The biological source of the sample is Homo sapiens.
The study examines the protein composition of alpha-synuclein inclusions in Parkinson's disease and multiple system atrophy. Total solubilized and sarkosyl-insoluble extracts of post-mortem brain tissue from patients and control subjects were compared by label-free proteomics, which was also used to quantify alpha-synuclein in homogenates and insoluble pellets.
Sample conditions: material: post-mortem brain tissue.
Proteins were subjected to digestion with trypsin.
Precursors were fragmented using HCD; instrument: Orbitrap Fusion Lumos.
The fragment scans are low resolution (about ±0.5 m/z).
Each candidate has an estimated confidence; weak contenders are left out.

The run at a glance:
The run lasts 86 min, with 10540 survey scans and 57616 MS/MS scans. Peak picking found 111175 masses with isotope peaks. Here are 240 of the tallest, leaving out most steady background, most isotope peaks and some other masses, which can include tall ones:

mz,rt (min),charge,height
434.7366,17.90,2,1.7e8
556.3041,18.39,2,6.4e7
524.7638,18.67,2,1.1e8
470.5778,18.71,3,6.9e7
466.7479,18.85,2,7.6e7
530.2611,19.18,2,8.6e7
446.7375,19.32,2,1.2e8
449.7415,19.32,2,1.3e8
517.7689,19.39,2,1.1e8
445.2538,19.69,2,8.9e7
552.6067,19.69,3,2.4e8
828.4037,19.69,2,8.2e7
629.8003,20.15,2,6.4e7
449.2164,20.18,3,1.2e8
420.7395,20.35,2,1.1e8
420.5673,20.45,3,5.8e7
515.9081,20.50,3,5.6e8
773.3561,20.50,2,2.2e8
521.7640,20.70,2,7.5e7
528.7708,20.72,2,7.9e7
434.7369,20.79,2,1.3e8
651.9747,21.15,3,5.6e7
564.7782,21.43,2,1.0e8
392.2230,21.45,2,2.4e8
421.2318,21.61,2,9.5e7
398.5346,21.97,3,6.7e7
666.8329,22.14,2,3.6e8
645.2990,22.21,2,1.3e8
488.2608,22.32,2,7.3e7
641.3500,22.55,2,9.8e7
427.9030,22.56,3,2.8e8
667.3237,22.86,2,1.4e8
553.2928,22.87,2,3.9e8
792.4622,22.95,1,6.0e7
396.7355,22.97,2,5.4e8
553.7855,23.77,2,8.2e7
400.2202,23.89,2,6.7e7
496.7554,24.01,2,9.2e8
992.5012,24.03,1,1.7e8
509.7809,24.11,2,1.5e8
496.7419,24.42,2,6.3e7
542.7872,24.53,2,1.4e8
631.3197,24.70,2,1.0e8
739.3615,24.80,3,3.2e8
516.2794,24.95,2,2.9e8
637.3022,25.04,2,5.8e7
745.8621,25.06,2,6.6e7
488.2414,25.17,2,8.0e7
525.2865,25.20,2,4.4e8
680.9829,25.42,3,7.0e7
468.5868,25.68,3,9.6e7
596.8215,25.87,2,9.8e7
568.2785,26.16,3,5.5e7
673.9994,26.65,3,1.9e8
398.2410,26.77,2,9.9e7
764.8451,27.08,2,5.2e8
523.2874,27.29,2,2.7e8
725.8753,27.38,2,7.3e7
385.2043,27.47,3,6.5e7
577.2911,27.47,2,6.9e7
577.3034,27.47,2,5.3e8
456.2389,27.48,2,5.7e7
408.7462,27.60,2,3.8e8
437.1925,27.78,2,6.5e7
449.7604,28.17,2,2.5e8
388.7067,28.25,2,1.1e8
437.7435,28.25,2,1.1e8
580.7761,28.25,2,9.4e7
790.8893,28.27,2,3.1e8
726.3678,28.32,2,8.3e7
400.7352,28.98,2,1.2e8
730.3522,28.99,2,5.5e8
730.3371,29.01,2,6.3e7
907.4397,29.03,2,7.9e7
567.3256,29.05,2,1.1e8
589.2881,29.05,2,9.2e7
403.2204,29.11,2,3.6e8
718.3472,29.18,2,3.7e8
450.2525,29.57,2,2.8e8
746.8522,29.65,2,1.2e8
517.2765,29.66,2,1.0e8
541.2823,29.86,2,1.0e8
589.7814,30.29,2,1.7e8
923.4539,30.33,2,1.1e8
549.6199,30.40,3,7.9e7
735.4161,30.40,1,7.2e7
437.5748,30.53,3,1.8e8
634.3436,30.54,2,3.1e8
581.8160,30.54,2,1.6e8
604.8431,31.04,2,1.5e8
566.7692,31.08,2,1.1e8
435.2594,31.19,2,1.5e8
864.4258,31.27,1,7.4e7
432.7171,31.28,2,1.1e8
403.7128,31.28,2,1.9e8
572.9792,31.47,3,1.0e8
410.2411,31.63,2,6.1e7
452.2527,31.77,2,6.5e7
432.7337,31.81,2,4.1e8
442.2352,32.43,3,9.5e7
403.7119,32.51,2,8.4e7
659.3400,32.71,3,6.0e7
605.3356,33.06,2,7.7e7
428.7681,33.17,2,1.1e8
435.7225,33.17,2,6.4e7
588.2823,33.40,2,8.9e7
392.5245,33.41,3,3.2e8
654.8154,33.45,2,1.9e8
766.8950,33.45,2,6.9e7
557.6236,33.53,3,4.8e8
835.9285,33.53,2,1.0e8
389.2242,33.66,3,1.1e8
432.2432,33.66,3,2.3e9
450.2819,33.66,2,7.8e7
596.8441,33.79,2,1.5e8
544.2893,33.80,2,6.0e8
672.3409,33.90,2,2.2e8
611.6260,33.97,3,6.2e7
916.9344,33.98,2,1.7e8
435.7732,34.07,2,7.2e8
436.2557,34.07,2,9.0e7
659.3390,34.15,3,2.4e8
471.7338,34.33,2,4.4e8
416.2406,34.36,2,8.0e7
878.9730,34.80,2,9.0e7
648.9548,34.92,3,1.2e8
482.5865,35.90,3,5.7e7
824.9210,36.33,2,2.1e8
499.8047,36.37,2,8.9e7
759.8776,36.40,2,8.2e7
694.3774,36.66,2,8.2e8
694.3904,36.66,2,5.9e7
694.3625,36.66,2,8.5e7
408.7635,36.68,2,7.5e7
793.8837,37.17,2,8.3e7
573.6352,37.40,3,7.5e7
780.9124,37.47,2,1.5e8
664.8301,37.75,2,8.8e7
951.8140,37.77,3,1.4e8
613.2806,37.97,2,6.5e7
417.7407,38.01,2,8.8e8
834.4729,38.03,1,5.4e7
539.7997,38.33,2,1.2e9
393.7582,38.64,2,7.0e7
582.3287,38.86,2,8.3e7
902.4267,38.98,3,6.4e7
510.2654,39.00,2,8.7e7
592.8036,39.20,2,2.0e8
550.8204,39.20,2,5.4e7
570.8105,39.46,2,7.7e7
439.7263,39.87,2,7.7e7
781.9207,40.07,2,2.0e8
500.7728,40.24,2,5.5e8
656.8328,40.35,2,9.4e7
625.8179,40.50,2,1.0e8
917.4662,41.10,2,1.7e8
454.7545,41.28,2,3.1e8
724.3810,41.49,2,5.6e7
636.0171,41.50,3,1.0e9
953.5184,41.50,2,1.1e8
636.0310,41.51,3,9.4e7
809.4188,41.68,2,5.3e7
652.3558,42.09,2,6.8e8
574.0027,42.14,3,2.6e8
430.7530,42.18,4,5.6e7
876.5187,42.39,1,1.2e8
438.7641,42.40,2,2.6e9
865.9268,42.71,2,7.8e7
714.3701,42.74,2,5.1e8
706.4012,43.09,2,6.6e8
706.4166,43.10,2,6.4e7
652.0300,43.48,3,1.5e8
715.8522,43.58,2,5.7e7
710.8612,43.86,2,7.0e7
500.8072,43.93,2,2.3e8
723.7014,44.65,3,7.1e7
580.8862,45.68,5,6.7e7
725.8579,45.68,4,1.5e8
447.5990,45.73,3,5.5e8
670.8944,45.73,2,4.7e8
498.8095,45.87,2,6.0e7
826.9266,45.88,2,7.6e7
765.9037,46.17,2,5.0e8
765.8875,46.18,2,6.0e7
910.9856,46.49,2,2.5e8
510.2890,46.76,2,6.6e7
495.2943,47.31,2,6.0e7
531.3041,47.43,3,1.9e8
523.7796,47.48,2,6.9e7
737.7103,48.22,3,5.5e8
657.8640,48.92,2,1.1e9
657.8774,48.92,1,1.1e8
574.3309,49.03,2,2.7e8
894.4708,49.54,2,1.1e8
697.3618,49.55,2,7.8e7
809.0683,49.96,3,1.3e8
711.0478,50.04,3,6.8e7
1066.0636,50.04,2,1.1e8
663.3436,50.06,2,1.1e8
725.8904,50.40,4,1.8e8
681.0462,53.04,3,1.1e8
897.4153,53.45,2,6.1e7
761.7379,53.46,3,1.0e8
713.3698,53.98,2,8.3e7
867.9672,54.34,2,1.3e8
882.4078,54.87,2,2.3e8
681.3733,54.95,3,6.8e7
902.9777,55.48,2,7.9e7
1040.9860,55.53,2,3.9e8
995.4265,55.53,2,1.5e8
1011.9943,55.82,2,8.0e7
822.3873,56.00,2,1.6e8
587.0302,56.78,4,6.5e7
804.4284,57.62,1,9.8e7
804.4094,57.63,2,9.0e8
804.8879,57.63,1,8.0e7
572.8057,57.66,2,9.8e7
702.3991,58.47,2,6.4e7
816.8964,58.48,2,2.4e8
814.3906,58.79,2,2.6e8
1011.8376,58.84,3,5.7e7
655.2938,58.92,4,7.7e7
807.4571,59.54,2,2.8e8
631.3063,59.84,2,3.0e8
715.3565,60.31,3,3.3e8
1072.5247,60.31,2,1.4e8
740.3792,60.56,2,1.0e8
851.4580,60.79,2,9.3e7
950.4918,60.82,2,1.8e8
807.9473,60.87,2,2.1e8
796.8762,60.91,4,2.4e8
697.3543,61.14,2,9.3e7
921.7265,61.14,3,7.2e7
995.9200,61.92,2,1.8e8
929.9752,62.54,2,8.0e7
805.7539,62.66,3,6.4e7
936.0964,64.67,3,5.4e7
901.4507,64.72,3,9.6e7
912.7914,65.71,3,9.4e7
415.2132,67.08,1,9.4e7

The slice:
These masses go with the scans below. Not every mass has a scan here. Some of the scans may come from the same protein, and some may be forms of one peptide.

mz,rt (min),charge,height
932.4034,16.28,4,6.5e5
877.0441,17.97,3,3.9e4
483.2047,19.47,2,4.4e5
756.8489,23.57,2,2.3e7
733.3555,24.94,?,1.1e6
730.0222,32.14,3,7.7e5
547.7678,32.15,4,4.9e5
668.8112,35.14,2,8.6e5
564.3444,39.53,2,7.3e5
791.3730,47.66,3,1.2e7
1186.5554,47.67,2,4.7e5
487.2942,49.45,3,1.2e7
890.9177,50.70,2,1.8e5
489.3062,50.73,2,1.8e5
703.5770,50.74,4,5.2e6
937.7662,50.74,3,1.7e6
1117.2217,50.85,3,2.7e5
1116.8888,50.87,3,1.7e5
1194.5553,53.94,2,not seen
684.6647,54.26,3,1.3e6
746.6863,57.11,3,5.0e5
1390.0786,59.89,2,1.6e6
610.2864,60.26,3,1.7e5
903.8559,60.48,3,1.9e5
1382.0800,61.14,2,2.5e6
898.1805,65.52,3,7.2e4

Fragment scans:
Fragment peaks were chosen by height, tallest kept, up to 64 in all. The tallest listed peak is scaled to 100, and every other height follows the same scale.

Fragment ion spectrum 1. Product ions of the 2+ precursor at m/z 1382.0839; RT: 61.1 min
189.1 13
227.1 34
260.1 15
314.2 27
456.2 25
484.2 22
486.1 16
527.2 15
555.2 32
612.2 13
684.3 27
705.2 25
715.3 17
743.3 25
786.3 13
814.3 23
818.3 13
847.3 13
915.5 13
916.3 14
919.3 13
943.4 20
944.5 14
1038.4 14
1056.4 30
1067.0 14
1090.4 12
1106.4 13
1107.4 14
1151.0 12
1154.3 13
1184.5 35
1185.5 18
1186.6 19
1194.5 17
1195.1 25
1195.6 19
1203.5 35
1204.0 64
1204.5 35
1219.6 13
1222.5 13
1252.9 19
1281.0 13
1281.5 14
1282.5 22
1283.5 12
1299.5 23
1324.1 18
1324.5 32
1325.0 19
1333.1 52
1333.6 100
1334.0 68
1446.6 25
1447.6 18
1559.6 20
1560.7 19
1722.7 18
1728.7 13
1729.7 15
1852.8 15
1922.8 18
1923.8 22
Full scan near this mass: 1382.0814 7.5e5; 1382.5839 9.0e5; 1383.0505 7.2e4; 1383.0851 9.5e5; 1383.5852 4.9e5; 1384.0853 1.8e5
Rank 1: no confident match

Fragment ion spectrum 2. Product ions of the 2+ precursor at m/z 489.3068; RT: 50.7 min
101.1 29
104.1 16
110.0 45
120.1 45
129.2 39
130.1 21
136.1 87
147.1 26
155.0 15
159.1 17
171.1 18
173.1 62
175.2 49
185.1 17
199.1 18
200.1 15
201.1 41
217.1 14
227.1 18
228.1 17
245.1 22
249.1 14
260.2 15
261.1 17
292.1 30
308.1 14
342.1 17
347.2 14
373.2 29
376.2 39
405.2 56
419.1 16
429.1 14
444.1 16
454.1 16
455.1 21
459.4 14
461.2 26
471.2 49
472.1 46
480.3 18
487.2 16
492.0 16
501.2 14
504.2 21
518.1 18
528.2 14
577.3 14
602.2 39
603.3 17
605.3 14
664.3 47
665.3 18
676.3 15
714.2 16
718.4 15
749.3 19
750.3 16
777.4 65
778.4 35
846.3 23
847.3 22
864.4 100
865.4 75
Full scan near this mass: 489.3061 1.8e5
Rank 1: ISIYQIIK, secure, 98%
From: Bone morphogenetic protein 5 (BMP5, P22003)
Labelled peaks:
y1	147.1
y2	260.2
y3	373.2
y4	501.2
y5	664.3
y6	777.4
y7	864.4
b2	201.1
b5	605.3
b6	718.4
a2	173.1
precursor-H2O^2	480.3
immonium Y	136.1
y5 13C	665.3
y6 13C	778.4

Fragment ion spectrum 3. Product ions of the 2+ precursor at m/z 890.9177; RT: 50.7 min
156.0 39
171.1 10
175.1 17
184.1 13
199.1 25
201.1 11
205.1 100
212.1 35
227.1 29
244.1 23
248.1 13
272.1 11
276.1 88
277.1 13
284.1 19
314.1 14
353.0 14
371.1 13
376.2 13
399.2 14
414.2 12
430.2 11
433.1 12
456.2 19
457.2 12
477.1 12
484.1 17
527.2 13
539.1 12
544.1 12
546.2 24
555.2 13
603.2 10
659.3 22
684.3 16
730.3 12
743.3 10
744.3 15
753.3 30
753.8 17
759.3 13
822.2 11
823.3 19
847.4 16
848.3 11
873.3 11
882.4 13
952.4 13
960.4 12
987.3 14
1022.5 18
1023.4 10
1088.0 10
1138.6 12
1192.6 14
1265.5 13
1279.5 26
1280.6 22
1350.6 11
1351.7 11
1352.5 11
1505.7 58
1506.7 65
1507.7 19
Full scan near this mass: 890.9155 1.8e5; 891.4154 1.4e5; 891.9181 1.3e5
Rank 1: M[Oxidation]GAPESGLAEYLFDKH, secure, 99%
From: Ferritin heavy chain (FTH1, P02794)
Labelled peaks:
y1	156.0
y2	284.1
y3	399.2
y4	546.2
y5	659.3
y8	1022.5
y10	1192.6
y11	1279.5
y13	1505.7
y13^2	753.3
b2	205.1
b3	276.1
b8	759.3
b5-H2O	484.1
a3	248.1
y8 13C	1023.4
y11 13C	1280.6
y13 13C	1506.7

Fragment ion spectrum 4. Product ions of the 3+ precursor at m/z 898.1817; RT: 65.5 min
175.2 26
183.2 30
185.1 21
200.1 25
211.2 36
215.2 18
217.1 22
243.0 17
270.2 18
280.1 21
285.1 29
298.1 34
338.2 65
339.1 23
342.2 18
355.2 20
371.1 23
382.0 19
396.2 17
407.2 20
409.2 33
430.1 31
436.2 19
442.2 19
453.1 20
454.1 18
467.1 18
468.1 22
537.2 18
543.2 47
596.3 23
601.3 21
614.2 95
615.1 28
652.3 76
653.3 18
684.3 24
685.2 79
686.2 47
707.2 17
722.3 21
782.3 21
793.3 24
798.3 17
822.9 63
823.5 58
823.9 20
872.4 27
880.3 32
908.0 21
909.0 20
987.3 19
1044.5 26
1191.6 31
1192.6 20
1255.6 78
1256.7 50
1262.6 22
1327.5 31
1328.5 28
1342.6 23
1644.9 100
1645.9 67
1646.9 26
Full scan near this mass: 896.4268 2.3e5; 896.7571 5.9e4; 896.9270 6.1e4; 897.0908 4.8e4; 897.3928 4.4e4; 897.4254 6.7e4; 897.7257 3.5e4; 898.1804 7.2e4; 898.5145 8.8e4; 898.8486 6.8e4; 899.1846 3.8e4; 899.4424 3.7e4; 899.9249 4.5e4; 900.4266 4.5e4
Rank 1: [Gln->pyro-Glu]-QLLAQQGGVAVPATLAFTYKPPGLLR, probable, 90%
From: Carnosine synthase 1 (CARNS1, A5YM72)
Labelled peaks:
y1	175.2
y6	652.3
y9	1044.5
y10	1191.6
y10^2	596.3
y11	1262.6
y15	1644.9
y15^2	822.9
y16^2	872.4
y17^2	908.0
b3	338.2
b4	409.2
b5	537.2
b7	722.3
y2-H2O	270.2
y6 13C	653.3
y10 13C	1192.6
y15 13C	1645.9

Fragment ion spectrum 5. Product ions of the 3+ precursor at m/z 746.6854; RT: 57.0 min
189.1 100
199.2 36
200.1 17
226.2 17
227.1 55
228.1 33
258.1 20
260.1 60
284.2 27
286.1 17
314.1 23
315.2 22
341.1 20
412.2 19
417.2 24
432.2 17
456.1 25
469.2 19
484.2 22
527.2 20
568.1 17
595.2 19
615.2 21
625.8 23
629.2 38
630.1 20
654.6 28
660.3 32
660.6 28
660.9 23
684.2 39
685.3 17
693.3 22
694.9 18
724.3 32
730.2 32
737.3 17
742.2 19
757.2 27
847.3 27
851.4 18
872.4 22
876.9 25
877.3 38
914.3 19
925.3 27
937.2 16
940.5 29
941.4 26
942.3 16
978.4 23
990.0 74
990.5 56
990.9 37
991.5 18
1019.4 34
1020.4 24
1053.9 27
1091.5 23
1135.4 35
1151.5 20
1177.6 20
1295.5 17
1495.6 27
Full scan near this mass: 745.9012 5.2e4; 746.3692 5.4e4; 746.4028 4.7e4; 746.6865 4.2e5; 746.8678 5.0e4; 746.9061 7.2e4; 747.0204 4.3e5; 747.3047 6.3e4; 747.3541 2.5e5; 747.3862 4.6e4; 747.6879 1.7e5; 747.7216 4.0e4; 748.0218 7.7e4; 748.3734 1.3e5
Rank 1: MGAPESGLAEYLFDKHTLGDS, secure, 99%
From: Ferritin heavy chain (FTH1, P02794)
Labelled peaks:
y6	629.2
y7	757.2
y8	872.4
y9	1019.4
y11	1295.5
y13	1495.6
y16^2	877.3
y18^2	990.0
y18^3	660.3
y20^2	1053.9
b2	189.1
b3	260.1
b10-H2O	925.3
b13^2 or y19^3	684.2
y9 13C	1020.4

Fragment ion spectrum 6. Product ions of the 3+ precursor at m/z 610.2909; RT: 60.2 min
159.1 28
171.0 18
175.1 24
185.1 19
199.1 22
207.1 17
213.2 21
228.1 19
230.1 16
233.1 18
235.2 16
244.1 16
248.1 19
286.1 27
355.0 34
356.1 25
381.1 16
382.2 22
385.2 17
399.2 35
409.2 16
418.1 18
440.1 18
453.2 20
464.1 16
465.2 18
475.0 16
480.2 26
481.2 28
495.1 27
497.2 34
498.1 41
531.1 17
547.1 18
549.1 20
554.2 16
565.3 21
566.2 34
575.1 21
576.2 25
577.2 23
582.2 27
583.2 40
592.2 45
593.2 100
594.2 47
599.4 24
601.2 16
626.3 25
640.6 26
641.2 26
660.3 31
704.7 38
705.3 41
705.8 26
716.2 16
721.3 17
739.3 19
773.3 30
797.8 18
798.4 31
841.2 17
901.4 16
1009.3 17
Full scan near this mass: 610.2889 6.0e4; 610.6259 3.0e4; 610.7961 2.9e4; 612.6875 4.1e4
Rank 1: VLEHM[Oxidation]LPDDSQYHTK, secure, 99%
From: Kinesin-like protein KIF24 (KIF24, Q5T7B8)
Labelled peaks:
y2	248.1
y3	385.2
y8^2	497.2
b2	213.2
b5	626.3
b6	739.3
b11^2	641.2
y2-H2O	230.1
b6-H2O	721.3
a2	185.1

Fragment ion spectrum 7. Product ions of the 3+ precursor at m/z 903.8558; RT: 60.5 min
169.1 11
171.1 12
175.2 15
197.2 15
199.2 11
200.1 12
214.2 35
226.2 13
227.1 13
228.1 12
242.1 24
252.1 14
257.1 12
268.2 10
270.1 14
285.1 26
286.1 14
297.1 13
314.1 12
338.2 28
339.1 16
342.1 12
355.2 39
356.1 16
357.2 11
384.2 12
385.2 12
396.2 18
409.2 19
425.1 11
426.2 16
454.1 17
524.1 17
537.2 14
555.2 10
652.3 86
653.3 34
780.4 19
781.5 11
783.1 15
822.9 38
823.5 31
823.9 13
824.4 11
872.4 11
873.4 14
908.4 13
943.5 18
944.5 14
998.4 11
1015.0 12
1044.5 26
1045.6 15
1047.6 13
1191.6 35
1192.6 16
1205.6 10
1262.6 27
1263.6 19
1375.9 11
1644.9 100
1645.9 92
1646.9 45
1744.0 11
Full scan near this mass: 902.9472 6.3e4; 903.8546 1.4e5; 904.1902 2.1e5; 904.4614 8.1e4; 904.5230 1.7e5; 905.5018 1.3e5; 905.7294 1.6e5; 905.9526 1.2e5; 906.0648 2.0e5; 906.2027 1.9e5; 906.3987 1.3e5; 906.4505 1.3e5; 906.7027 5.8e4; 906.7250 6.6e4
Against scan 4, this peptide measures about 17.02 Da heavier. Shared peaks include that scan's y6, y9, y10, y11, y15, y15^2, y16^2 and y17^2. Moved by the same mass: that scan's b3 to 355.2, b4 to 426.2.
Rank 1: QLLAQQGGVAVPATLAFTYKPPGLLR, secure, 99%
From: Carnosine synthase 1 (CARNS1, A5YM72)
Labelled peaks:
y1	175.2
y5	555.2
y6	652.3
y7	780.4
y8	943.5
y9	1044.5
y10	1191.6
y11	1262.6
y12	1375.9
y15	1644.9
y15^2	822.9
y16	1744.0
y16^2	872.4
y17^2	908.4
y20^2	1015.0
b2	242.1
b3	355.2
b4	426.2
y2-H2O	270.1
y3-NH3	384.2
b3-NH3	338.2
b4-NH3	409.2
b11-H2O	1047.6
a2	214.2
b5-NH3 or y5-H2O	537.2
y6 13C	653.3
y7 13C	781.5
y9 13C	1045.6
y10 13C	1192.6
y11 13C	1263.6
y15 13C	1645.9

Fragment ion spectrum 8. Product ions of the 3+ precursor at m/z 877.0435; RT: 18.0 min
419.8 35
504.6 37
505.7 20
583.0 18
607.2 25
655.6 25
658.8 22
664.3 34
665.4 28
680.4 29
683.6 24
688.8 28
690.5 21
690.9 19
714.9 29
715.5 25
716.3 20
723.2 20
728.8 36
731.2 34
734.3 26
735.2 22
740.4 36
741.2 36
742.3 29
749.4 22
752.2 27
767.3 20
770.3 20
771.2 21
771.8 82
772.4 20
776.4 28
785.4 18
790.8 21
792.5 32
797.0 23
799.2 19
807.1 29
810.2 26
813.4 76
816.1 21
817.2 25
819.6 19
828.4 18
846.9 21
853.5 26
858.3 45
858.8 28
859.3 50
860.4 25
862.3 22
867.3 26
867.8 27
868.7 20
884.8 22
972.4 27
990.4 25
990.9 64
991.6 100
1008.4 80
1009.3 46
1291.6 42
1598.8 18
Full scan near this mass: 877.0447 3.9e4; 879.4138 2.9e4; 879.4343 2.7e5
Rank 1: DGISDSDSSTSSEEEESWEPLRGK selected as M+2, uncertain, 60%
From: pre-rRNA 2'-O-ribose RNA methyltransferase FTSJ3 (FTSJ3, Q8IY81), if the peptide is right
Labelled peaks:
y8	972.4
y11^2	680.4
b16^2	828.4

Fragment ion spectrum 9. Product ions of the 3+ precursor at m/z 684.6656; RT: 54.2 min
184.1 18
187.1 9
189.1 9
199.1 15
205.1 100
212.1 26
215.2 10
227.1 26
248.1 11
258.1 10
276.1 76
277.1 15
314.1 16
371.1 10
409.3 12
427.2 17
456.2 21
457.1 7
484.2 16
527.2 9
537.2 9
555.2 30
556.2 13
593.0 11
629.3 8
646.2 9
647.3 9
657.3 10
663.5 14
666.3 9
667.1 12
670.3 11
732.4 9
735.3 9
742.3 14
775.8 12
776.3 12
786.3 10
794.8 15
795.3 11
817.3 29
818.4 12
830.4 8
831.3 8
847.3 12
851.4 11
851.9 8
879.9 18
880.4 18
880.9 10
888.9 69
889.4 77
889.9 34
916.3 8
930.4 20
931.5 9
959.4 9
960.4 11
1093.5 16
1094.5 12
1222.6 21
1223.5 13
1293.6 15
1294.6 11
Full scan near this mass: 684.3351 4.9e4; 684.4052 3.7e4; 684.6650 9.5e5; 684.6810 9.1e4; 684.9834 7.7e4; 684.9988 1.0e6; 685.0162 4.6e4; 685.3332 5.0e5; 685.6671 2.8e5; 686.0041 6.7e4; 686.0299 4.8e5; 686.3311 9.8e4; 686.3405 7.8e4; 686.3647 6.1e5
Relative to scan 3, the neutral mass is about 271.15 Da heavier. Shared peaks include scan 3's b2 and b3. Moved by the same mass: that scan's y1 to 427.2 (y4 here), y2 to 555.2 (y5 here), y3 to 670.3 (y6 here), y4 to 817.3 (y7 here), y5 to 930.4 (y8 here).
Rank 1: M[Oxidation]GAPESGLAEYLFDKHTLG, secure, 99%
From: Ferritin heavy chain (FTH1, P02794)
Labelled peaks:
y2	189.1
y4	427.2
y5	555.2
y6	670.3
y7	817.3
y8	930.4
y9	1093.5
y10	1222.6
y11	1293.6
y11^2	647.3
y13^2	732.4
y14^2	775.8
y16^2	889.4
b2	205.1
b3	276.1
b7	646.2
b9	830.4
b10	959.4
b3-H2O	258.1
b5-H2O	484.2
a3	248.1
b2-H2O or b4^2	187.1
y7^2 or y4-H2O	409.3
y5 13C	556.2
y7 13C	818.4
y8 13C	931.5
y9 13C	1094.5
y10 13C	1223.5
y11 13C	1294.6

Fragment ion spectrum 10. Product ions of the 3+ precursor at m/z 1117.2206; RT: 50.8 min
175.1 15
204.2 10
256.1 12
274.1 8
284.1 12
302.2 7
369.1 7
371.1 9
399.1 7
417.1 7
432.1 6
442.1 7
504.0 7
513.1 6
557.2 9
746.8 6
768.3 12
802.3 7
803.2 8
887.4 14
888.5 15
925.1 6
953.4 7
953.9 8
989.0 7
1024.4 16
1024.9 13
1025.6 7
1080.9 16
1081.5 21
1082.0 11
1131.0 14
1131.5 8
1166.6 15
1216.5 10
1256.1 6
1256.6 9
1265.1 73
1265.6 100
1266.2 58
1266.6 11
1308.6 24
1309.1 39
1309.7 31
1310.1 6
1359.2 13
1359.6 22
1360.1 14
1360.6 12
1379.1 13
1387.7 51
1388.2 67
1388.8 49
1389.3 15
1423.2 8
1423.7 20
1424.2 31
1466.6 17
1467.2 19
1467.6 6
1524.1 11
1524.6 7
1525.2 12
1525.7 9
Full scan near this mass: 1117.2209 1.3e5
Rank 1: DSVDSAGTSPTAVLAAGEEVGAGGGPGGGRPGAGTPLR selected as M+1, outside chance, 35%
From: Tumor protein p63-regulated gene 1-like protein (TPRG1L, Q5T0D9), if the peptide is right
Labelled peaks:
y1	175.1
y8	768.3
y21^2	925.1
y22^2	953.9
y23^2	989.0
y24^2	1024.4
y25^2	1081.5
y26^2	1131.0
y27^2	1166.6
y28^2	1216.5
y29^2	1265.6
y30^2	1309.1
y32^2	1388.2
y34^2	1467.2
y35^2	1524.1
b3	302.2
b4	417.1
b5	504.0
y29-H2O^2	1256.1
b3-H2O	284.1
b4-H2O	399.1
b6-H2O	557.2
b9-H2O	802.3
a3	274.1
y31^2 or b32-H2O^2	1359.2

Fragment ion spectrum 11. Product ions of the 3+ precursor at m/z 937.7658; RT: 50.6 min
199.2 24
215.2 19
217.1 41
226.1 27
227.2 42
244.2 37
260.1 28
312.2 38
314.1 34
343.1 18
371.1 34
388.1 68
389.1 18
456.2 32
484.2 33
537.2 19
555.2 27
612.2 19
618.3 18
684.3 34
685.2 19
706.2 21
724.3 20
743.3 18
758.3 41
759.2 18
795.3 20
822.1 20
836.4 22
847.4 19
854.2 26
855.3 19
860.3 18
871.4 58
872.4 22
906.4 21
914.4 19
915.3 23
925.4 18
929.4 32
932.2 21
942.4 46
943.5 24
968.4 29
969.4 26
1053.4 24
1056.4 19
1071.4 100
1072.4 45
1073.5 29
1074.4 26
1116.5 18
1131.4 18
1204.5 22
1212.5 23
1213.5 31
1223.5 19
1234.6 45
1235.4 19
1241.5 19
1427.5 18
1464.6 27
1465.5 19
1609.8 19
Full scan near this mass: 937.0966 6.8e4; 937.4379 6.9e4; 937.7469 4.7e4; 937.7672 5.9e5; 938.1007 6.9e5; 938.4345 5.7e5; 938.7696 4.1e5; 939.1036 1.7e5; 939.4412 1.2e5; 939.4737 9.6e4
Rank 1: KMGAPESGLAEYLFDKHTLGDSDNES, secure, 99%
From: Ferritin heavy chain (FTH1, P02794)
Labelled peaks:
y8	836.4
y10	1074.4
y13	1464.6
y22^2	1212.5
b2	260.1
b4	388.1
b8	758.3
b9	871.4
b10	942.4
b11	1071.4
b12	1234.6
b15	1609.8
b21^2	1131.4
y7-NH3	706.2
b4-NH3	371.1
b7-NH3	684.3
b10-NH3	925.4
b11-H2O	1053.4
a10	914.4
y13-NH3^2 or y13-H2O^2	724.3
b17-H2O^2 or b17-NH3^2	929.4
y19^2 or y10-H2O	1056.4
b23-NH3^2 or b23-H2O^2	1223.5
b4 13C	389.1
b7-NH3 13C	685.2
b8 13C	759.2
b9 13C	872.4
b10 13C	943.5
b11 13C	1072.4
b12 13C	1235.4
y13 13C	1465.5

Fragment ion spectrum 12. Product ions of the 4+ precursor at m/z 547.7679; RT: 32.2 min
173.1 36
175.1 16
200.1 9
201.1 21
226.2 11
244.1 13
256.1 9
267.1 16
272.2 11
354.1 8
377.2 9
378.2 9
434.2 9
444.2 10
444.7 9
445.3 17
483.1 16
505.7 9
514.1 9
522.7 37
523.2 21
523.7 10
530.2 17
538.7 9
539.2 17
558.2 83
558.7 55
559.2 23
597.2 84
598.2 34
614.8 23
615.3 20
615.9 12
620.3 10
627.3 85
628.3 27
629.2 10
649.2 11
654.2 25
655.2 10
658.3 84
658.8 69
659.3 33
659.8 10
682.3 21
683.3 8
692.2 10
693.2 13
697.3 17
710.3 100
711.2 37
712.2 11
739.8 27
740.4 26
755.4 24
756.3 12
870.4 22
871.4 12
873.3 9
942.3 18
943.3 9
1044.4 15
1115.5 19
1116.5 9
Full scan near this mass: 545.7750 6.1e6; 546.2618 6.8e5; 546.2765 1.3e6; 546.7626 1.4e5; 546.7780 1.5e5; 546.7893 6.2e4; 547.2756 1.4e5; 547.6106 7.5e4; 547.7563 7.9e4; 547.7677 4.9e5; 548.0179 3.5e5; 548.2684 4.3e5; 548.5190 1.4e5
Rank 1: HESENLYSIAC[Propionamide]DKPQQVR, probable, 90%
From: Collagen alpha-2(VI) chain (COL6A2, P12110)
Labelled peaks:
y1	175.1
y4	530.2
y5	627.3
y6	755.4
y6^2	378.2
y7	870.4
y8	1044.4
y8^2	522.7
y9	1115.5
y9^2	558.2
y10^2	614.8
y11^2	658.3
y12^2	739.8
b2	267.1
b3	354.1
b4	483.1
b5	597.2
b6	710.3
b7	873.3
b6-H2O	692.2
b8-H2O	942.3
a6	682.3
b5 13C	598.2
y5 13C	628.3
b6 13C	711.2
y6 13C	756.3
y7 13C	871.4
y9 13C	1116.5

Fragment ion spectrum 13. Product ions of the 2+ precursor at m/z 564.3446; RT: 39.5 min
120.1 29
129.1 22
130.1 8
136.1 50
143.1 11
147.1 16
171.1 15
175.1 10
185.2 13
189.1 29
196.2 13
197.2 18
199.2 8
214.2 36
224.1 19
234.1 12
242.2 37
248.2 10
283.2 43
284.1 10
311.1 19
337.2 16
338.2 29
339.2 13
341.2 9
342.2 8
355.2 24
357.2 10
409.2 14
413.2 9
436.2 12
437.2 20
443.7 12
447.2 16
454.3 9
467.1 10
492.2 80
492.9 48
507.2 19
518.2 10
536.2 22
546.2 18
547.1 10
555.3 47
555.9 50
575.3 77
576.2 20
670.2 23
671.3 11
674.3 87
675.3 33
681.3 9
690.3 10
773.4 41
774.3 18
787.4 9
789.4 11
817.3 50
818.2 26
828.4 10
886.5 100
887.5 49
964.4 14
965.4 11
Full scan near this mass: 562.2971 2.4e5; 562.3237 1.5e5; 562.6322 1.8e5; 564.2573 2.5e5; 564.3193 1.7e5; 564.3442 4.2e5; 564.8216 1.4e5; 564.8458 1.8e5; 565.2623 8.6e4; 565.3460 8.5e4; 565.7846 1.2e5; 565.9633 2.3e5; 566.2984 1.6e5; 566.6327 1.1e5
Rank 1: QLLVVGAGGVSK, secure, 99%
From: Carnosine synthase 1 (CARNS1, A5YM72)
Labelled peaks:
y1	147.1
y2	234.1
y5	447.2
y6	518.2
y7	575.3
y8	674.3
y9	773.4
y10	886.5
y10^2	443.7
b2	242.2
b3	355.2
b4	454.3
y1-H2O	129.1
b2-H2O	224.1
b3-H2O	337.2
b3-NH3	338.2
b4-H2O	436.2
b4-NH3	437.2
a2	214.2
precursor-H2O^2	555.3
y7 13C	576.2
y8 13C	675.3
y9 13C	774.3
y10 13C	887.5

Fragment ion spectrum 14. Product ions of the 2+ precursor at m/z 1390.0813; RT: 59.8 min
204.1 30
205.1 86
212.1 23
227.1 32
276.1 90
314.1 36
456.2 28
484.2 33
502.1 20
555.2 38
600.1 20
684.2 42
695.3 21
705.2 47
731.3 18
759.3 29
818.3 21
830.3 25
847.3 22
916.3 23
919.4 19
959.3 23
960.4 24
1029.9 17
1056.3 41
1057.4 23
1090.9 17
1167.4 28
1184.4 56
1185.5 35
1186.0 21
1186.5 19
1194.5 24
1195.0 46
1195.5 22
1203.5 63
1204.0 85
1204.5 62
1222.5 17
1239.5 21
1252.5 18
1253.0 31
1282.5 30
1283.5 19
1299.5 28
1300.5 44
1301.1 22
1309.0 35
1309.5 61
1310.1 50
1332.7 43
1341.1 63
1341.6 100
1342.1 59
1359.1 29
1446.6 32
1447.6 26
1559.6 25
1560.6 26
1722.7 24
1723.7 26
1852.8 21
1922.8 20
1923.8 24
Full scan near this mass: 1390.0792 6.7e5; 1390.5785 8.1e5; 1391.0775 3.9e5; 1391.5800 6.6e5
Relative to scan 9, the neutral mass is about 727.17 Da heavier. Shared peaks include that scan's b2, b3, b9 and b10. Shifted by that mass, divided by the ion's charge: that scan's y2 to 916.3 (y8 here), y5 to 1282.5 (y11 here), y16^2 to 1253.0 (y22^2 here).
Rank 1: M[Oxidation]GAPESGLAEYLFDKHTLGDS[Phospho]DNES, uncertain, 60%; M[Oxidation]GAPESGLAEYLFDKHTLGDSDNES[Phospho], outside chance, 20%; M[Oxidation]GAPESGLAEYLFDKHT[Phospho]LGDSDNES, outside chance, 15%
Same sequence; the site is what is uncertain.
From: Ferritin heavy chain (FTH1, P02794)
Labelled peaks, taking the likeliest candidate:
y8	916.3
y11	1282.5
y21^2	1204.0
y22^2	1253.0
b2	205.1
b3	276.1
b5	502.1
b8	759.3
b9	830.3
b10	959.3
y7-H3PO4	705.2
y8-H3PO4	818.3
y9-H3PO4	919.4
y10-H3PO4	1056.3
y11-H3PO4	1184.4
y12-H3PO4	1299.5
y13-H3PO4	1446.6
y14-H3PO4	1559.6
y15-H3PO4	1722.7
y17-H3PO4	1922.8
y22-H3PO4^2	1203.5
b5-H2O	484.2
b22-H3PO4^2	1167.4
a8	731.3
precursor-H3PO4^2	1341.6
y10-H3PO4 13C	1057.4
y11-H3PO4 13C	1185.5
y11 13C	1283.5
y13-H3PO4 13C	1447.6
y14-H3PO4 13C	1560.6
y15-H3PO4 13C	1723.7
y17-H3PO4 13C	1923.8

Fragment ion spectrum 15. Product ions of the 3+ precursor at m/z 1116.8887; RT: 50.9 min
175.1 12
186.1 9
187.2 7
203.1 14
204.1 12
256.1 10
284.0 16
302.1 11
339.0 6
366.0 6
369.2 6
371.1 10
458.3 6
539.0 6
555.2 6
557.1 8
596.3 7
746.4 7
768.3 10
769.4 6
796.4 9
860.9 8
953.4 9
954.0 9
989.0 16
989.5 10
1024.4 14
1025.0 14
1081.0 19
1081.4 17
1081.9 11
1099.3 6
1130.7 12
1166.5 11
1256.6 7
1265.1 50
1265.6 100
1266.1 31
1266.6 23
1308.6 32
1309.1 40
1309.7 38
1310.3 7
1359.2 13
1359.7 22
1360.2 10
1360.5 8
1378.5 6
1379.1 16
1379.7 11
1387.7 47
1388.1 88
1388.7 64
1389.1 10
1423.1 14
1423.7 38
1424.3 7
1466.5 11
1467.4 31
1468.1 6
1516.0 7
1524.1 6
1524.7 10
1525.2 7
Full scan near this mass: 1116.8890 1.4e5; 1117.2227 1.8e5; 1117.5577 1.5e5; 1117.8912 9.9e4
Rank 1: DSVDSAGTSPTAVLAAGEEVGAGGGPGGGRPGAGTPLR, secure, 99%
From: Tumor protein p63-regulated gene 1-like protein (TPRG1L, Q5T0D9)
Labelled peaks:
y1	175.1
y8	768.3
y18^2	746.4
y19^2	796.4
y20^2	860.9
y22^2	954.0
y23^2	989.0
y24^2	1024.4
y25^2	1081.0
y26^2	1130.7
y27^2	1166.5
y29^2	1265.6
y30^2	1309.1
y32^2	1388.1
y34^2	1466.5
y35^2	1524.7
b2	203.1
b3	302.1
y6-H2O	596.3
b3-H2O	284.0
b6-H2O	557.1
y31^2 or b32-H2O^2	1359.2
y33^2 or b34-H2O^2	1423.1
y8 13C	769.4

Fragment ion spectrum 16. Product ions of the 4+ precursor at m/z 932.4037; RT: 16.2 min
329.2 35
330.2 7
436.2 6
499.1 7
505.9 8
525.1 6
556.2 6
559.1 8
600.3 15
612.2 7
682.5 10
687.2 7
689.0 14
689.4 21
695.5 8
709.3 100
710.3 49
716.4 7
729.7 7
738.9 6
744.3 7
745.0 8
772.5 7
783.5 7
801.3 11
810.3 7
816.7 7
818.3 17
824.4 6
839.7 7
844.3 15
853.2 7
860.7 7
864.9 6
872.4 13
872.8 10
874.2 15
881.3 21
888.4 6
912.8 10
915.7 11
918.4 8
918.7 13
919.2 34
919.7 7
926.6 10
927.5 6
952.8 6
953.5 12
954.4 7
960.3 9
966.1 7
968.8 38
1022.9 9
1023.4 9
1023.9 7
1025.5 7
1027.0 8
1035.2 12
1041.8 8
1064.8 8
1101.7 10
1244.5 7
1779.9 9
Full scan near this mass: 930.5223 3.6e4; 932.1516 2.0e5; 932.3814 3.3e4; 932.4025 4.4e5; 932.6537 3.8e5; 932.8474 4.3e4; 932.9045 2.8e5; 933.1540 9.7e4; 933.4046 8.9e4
Rank 1: unassigned

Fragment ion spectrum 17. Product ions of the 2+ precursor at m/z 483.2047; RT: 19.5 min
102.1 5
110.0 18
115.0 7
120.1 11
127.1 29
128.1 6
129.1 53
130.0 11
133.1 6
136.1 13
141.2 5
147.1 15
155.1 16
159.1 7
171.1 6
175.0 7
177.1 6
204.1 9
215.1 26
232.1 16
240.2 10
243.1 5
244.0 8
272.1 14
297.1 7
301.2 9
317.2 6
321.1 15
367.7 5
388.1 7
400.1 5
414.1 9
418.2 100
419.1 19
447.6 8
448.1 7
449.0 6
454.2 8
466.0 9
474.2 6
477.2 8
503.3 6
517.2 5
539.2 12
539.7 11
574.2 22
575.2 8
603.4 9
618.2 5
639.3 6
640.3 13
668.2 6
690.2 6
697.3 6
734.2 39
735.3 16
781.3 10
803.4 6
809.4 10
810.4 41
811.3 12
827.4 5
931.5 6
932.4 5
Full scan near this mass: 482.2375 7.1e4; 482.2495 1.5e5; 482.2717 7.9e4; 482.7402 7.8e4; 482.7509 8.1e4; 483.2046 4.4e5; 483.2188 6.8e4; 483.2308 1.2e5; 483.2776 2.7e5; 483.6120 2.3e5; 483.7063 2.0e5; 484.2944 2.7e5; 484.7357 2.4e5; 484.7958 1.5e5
Rank 1: AC[Carbamidomethyl]C[Carbamidomethyl]GVPC[Propionamide]K, probable, 90%
From: Collagen alpha-3(VI) chain (COL6A3, P12111)
Labelled peaks:
y1	147.1
y2	321.1
y3	418.2
y4	517.2
y5	574.2
y6	734.2
y6^2	367.7
b2	232.1
y1-H2O	129.1
y3-H2O	400.1
a2	204.1
precursor-H2O^2	474.2
y3 13C	419.1
y5 13C	575.2
y6 13C	735.3

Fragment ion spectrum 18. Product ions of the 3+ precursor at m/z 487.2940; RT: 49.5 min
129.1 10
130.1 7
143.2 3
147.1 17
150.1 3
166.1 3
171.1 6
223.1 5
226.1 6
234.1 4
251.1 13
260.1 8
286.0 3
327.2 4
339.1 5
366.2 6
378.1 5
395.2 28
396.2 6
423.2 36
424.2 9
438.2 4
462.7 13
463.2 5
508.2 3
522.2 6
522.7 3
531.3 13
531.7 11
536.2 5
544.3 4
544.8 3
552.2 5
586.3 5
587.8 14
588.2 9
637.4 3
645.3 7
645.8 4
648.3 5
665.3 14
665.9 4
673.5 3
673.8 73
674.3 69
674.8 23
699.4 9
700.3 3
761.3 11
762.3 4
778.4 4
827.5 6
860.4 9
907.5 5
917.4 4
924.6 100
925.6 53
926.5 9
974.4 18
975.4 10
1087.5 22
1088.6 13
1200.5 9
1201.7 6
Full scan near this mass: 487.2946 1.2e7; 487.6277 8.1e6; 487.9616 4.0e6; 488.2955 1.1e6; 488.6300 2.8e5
Rank 1: IGDLHPQIVNLLK, secure, 99%
From: Collagen alpha-3(VI) chain (COL6A3, P12111)
Labelled peaks:
y1	147.1
y2	260.1
y5	586.3
y6	699.4
y7	827.5
y8	924.6
y8^2	462.7
y9^2	531.3
y10^2	587.8
y11^2	645.3
y12^2	673.8
b2	171.1
b3	286.0
b5	536.2
b7	761.3
b10	1087.5
b10^2	544.3
b11	1200.5
y1-H2O	129.1
y8-NH3	907.5
b12-H2O^2	648.3
a2	143.2
a5	508.2
y6 13C	700.3
b7 13C	762.3
y8 13C	925.6
b10 13C	1088.6
b11 13C	1201.7

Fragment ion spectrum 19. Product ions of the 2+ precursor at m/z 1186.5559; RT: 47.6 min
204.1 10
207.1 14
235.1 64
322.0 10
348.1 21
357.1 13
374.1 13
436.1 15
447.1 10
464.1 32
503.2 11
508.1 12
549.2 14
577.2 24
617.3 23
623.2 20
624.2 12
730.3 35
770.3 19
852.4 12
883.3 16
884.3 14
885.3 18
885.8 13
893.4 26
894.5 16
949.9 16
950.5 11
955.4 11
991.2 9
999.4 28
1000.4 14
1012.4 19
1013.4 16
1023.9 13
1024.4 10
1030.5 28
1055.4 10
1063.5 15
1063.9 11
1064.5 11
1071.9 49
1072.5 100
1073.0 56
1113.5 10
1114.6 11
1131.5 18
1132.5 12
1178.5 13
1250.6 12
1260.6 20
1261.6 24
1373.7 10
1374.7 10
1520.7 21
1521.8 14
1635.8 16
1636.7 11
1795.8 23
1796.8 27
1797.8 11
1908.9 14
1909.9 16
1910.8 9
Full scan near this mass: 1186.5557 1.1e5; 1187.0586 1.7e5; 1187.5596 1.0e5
Rank 1: NDPHLC[Carbamidomethyl]DFIETHYLNEQVK, secure, 99%
From: Ferritin heavy chain (FTH1, P02794)
Labelled peaks:
y3	374.1
y4	503.2
y5	617.3
y6	730.3
y7	893.4
y8	1030.5
y9	1131.5
y10	1260.6
y11	1373.7
y12	1520.7
y13	1635.8
y14	1795.8
y15	1908.9
y15^2	955.4
y16^2	1023.9
y17^2	1072.5
b4	464.1
b5	577.2
b7	852.4
b8	999.4
b17^2	1063.9
y8-H2O	1012.4
b4-NH3	447.1
a4	436.1
a5	549.2
b18^2 or y9-H2O	1113.5
y7 13C	894.5
b8 13C	1000.4
y9 13C	1132.5
y11 13C	1374.7
y12 13C	1521.8
y13 13C	1636.7
y14 13C	1796.8
y15 13C	1909.9

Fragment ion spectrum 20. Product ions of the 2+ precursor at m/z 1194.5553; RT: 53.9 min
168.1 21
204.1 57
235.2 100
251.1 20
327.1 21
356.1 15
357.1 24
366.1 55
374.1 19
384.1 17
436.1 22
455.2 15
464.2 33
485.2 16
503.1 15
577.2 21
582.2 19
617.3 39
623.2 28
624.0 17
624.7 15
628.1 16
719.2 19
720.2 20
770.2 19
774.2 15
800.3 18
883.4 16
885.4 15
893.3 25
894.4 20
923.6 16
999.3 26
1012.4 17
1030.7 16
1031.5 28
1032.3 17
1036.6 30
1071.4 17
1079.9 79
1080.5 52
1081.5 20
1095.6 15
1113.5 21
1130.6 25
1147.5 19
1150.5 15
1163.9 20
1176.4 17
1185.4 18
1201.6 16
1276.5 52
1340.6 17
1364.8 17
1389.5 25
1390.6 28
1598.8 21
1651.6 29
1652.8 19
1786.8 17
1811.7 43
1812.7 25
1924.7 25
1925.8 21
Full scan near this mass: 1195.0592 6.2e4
Against scan 19, this peptide measures about 16.00 Da heavier. Recurring here: scan 19's b4, b5, b8, y3, y4, y5 and y7. Shifted by that mass: that scan's y9 to 1147.5, y10 to 1276.5, y11 to 1389.5, y13 to 1651.6, y14 to 1811.7.
Rank 1: NDPHLC[Carbamidomethyl]DFIETH[Oxidation]YLNEQVK, uncertain, 55%
From: Ferritin heavy chain (FTH1, P02794), if the peptide is right
Labelled peaks:
y3	374.1
y4	503.1
y5	617.3
y7	893.3
y9	1147.5
y10	1276.5
y11	1389.5
y13	1651.6
y14	1811.7
y15	1924.7
y16^2	1031.5
y17^2	1079.9
b3	327.1
b4	464.2
b5	577.2
b8	999.3
y3-H2O	356.1
y3-NH3	357.1
y4-H2O	485.2
b6-H2O	719.2
b6-NH3	720.2
a4	436.1
precursor-H2O^2	1185.4
y11 13C	1390.6
y13 13C	1652.8
y14 13C	1812.7
y15 13C	1925.8

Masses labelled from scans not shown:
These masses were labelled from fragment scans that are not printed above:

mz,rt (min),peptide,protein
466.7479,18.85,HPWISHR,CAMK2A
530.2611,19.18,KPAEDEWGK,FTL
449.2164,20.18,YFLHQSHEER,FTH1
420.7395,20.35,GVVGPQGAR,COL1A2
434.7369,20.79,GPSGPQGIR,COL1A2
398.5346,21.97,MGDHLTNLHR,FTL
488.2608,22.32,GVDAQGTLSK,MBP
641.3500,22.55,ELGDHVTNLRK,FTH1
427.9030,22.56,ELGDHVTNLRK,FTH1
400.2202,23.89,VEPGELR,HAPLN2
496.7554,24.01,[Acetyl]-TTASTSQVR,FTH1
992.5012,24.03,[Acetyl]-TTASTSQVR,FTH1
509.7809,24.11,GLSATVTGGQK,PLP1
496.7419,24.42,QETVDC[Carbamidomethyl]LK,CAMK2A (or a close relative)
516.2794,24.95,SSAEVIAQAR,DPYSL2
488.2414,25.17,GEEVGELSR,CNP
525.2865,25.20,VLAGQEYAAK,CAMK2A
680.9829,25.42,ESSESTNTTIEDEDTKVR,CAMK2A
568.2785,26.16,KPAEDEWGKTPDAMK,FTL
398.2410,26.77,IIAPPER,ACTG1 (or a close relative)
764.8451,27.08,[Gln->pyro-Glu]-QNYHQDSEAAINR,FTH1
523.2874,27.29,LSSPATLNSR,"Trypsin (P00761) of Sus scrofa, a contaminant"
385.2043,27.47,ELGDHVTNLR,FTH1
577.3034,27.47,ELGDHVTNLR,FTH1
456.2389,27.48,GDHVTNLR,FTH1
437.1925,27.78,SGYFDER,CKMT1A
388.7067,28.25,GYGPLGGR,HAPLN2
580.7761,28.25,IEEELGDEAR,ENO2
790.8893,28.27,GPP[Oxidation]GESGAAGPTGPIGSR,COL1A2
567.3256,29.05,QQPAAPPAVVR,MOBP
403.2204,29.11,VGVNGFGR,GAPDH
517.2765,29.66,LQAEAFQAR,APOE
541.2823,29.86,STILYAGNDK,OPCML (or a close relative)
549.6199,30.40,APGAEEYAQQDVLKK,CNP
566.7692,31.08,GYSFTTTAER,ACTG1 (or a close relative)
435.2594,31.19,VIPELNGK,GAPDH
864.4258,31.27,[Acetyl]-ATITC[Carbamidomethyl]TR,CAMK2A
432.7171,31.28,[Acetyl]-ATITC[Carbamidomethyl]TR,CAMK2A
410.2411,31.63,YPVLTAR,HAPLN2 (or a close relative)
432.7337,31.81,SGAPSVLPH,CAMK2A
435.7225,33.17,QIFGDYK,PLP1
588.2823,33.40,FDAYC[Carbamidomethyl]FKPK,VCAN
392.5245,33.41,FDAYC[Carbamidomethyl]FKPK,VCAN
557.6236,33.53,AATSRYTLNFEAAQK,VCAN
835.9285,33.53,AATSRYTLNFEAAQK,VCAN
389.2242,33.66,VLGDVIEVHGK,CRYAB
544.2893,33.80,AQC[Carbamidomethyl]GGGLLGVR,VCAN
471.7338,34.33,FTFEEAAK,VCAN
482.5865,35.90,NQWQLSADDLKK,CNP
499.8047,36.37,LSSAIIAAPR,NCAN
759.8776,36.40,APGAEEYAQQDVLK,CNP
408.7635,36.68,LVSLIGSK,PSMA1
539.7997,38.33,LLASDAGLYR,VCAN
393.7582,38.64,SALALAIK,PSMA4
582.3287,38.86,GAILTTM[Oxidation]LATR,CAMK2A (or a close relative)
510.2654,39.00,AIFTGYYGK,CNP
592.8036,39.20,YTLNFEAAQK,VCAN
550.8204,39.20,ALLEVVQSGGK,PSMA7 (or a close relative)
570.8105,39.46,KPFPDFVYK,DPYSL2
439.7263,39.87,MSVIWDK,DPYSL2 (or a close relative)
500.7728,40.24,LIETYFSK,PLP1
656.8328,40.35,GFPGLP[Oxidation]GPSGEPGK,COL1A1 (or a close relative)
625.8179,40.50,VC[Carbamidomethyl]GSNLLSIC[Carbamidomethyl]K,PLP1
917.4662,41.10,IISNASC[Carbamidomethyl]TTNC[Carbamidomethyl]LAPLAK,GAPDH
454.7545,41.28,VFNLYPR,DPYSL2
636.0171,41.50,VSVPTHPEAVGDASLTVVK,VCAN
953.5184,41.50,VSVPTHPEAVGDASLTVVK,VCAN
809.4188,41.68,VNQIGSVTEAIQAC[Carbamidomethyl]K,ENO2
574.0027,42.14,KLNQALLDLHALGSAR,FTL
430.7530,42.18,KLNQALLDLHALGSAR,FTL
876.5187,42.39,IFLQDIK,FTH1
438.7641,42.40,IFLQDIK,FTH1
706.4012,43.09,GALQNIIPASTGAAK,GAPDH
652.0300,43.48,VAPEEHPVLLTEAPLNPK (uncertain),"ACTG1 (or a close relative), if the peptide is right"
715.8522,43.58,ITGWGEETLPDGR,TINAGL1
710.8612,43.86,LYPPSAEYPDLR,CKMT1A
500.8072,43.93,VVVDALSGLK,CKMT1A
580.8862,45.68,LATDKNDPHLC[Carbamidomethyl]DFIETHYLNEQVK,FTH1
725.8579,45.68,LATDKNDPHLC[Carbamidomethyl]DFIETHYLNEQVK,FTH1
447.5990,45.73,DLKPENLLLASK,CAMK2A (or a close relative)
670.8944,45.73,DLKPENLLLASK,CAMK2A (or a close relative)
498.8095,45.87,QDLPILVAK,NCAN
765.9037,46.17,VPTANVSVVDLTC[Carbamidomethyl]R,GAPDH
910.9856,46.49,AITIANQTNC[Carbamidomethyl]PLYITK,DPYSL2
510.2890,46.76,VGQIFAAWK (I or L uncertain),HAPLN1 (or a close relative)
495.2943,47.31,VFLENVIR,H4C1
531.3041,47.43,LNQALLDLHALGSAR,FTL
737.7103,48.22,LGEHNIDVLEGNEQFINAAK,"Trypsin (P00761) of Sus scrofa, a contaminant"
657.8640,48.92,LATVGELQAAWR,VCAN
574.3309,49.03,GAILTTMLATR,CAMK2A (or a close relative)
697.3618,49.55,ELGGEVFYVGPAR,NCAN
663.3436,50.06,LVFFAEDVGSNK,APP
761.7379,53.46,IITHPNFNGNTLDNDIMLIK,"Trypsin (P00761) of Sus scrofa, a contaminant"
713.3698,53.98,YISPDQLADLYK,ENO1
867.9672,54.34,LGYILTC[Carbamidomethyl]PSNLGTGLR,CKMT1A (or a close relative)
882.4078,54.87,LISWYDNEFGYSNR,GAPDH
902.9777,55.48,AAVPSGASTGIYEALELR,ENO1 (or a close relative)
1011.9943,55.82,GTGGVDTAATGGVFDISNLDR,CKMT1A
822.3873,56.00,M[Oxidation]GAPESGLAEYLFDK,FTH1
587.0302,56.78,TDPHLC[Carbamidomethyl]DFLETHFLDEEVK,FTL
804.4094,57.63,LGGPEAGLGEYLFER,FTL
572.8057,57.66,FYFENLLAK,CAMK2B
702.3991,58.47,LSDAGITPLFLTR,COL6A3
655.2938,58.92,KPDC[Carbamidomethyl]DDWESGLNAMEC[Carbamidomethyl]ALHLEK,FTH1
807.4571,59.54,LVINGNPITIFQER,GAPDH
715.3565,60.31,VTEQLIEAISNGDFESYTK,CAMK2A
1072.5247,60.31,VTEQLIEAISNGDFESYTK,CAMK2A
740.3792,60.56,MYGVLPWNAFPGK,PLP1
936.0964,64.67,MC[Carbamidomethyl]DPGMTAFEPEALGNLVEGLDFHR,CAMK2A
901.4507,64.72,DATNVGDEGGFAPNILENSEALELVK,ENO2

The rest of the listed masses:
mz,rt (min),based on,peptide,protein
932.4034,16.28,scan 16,unassigned,-
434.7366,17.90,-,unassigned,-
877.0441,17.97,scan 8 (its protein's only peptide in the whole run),DGISDSDSSTSSEEEESWEPLRGK selected as M+2 (uncertain),"FTSJ3, if the peptide is right (rests on one peptide)"
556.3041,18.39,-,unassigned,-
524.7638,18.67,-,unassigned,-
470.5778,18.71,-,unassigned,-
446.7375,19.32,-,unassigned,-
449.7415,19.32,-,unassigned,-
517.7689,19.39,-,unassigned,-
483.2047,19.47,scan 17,AC[Carbamidomethyl]C[Carbamidomethyl]GVPC[Propionamide]K,COL6A3
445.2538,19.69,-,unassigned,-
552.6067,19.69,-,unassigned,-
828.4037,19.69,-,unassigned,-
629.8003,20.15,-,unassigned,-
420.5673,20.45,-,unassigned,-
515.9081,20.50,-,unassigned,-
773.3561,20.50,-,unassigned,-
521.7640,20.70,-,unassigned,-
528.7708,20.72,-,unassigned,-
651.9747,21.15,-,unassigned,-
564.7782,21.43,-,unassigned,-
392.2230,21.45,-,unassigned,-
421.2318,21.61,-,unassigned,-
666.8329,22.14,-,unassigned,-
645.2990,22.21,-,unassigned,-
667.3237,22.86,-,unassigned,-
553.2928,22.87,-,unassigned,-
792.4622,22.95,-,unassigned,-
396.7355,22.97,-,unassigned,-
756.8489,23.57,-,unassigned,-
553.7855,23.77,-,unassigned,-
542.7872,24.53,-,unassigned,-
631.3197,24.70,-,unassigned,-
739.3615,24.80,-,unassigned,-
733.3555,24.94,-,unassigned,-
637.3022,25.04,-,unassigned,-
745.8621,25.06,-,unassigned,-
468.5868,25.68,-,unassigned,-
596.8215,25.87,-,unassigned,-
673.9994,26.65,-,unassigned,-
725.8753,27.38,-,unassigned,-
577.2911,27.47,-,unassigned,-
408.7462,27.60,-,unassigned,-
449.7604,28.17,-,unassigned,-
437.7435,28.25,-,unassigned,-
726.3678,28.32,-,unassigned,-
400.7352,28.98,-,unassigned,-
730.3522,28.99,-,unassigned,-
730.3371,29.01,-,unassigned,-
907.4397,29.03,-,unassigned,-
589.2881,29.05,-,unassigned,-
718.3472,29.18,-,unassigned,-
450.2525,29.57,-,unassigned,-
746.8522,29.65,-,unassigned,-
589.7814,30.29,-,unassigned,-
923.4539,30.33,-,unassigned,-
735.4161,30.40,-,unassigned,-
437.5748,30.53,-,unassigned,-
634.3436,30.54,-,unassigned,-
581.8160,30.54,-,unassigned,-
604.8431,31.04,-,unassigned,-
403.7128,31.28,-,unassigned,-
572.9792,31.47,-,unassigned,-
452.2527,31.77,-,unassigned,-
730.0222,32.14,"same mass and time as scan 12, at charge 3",HESENLYSIAC[Propionamide]DKPQQVR,COL6A2
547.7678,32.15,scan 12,HESENLYSIAC[Propionamide]DKPQQVR,COL6A2
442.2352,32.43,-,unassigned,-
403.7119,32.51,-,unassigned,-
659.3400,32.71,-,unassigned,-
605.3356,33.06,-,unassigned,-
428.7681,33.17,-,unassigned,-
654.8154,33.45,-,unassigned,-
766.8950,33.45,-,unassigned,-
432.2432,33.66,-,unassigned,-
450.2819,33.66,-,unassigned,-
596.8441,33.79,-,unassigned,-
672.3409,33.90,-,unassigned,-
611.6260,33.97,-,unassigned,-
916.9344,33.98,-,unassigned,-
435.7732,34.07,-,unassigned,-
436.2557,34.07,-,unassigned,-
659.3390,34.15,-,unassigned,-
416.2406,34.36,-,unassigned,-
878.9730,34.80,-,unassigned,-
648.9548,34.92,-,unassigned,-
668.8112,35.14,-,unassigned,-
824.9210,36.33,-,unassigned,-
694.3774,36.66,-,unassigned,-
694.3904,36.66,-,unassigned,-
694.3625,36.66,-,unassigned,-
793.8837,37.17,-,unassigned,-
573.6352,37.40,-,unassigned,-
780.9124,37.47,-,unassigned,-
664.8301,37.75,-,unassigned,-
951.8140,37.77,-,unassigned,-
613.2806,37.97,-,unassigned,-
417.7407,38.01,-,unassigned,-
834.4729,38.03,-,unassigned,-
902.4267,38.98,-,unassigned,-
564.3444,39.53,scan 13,QLLVVGAGGVSK,CARNS1
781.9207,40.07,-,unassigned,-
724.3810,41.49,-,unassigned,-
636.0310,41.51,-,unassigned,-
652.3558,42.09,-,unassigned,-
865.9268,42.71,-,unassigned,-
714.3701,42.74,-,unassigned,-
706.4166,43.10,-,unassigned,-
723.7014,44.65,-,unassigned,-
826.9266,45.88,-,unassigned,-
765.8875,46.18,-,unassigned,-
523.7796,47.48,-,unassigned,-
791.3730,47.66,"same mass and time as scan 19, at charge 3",NDPHLC[Carbamidomethyl]DFIETHYLNEQVK,FTH1
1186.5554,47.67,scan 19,NDPHLC[Carbamidomethyl]DFIETHYLNEQVK,FTH1
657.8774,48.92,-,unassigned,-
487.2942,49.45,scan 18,IGDLHPQIVNLLK,COL6A3
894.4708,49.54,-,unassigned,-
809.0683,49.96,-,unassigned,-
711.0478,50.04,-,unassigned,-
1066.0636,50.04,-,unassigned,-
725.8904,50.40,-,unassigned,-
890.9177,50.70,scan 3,M[Oxidation]GAPESGLAEYLFDKH,FTH1
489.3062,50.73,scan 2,ISIYQIIK,BMP5
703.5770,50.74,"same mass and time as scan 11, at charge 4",KMGAPESGLAEYLFDKHTLGDSDNES,FTH1
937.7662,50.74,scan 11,KMGAPESGLAEYLFDKHTLGDSDNES,FTH1
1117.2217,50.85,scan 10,DSVDSAGTSPTAVLAAGEEVGAGGGPGGGRPGAGTPLR selected as M+1 (only a guess),"TPRG1L, if the peptide is right"
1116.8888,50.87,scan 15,DSVDSAGTSPTAVLAAGEEVGAGGGPGGGRPGAGTPLR,TPRG1L
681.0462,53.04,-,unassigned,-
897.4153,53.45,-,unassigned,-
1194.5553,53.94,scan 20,NDPHLC[Carbamidomethyl]DFIETH[Oxidation]YLNEQVK (uncertain),"FTH1, if the peptide is right"
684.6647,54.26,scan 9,M[Oxidation]GAPESGLAEYLFDKHTLG,FTH1
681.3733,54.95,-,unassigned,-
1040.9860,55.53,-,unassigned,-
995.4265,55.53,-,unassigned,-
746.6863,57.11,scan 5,MGAPESGLAEYLFDKHTLGDS,FTH1
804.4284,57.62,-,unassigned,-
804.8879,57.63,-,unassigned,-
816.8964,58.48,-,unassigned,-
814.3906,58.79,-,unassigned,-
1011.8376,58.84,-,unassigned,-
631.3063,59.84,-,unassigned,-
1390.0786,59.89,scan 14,M[Oxidation]GAPESGLAEYLFDKHTLGDS[Phospho]DNES (site uncertain),FTH1
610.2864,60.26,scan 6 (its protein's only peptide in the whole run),VLEHM[Oxidation]LPDDSQYHTK,KIF24 (rests on one peptide)
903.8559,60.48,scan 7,QLLAQQGGVAVPATLAFTYKPPGLLR,CARNS1
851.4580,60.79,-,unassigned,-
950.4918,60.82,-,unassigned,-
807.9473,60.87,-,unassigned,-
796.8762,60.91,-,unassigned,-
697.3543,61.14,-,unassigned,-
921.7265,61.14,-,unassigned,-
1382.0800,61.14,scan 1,unassigned,-
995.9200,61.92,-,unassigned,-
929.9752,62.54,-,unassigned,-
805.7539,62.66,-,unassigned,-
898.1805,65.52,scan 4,[Gln->pyro-Glu]-QLLAQQGGVAVPATLAFTYKPPGLLR,CARNS1
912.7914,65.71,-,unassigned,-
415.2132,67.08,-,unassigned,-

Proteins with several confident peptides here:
- Scans 3, 5, 9, 11, 14 and 19: 6 peptides of Ferritin heavy chain (FTH1, P02794). These scans cover residues 126-144 and 158-183 of its 183 residues. Scan 20 may belong here too.
- Scans 4, 7 and 13: 2 peptides of Carnosine synthase 1 (CARNS1, A5YM72). These scans cover residues 95-120 and 395-406 of its 827 residues.
- Scans 17 and 18: 2 peptides of Collagen alpha-3(VI) chain (COL6A3, P12111). These scans cover residues 1002-1014 and 2028-2035 of its 3177 residues.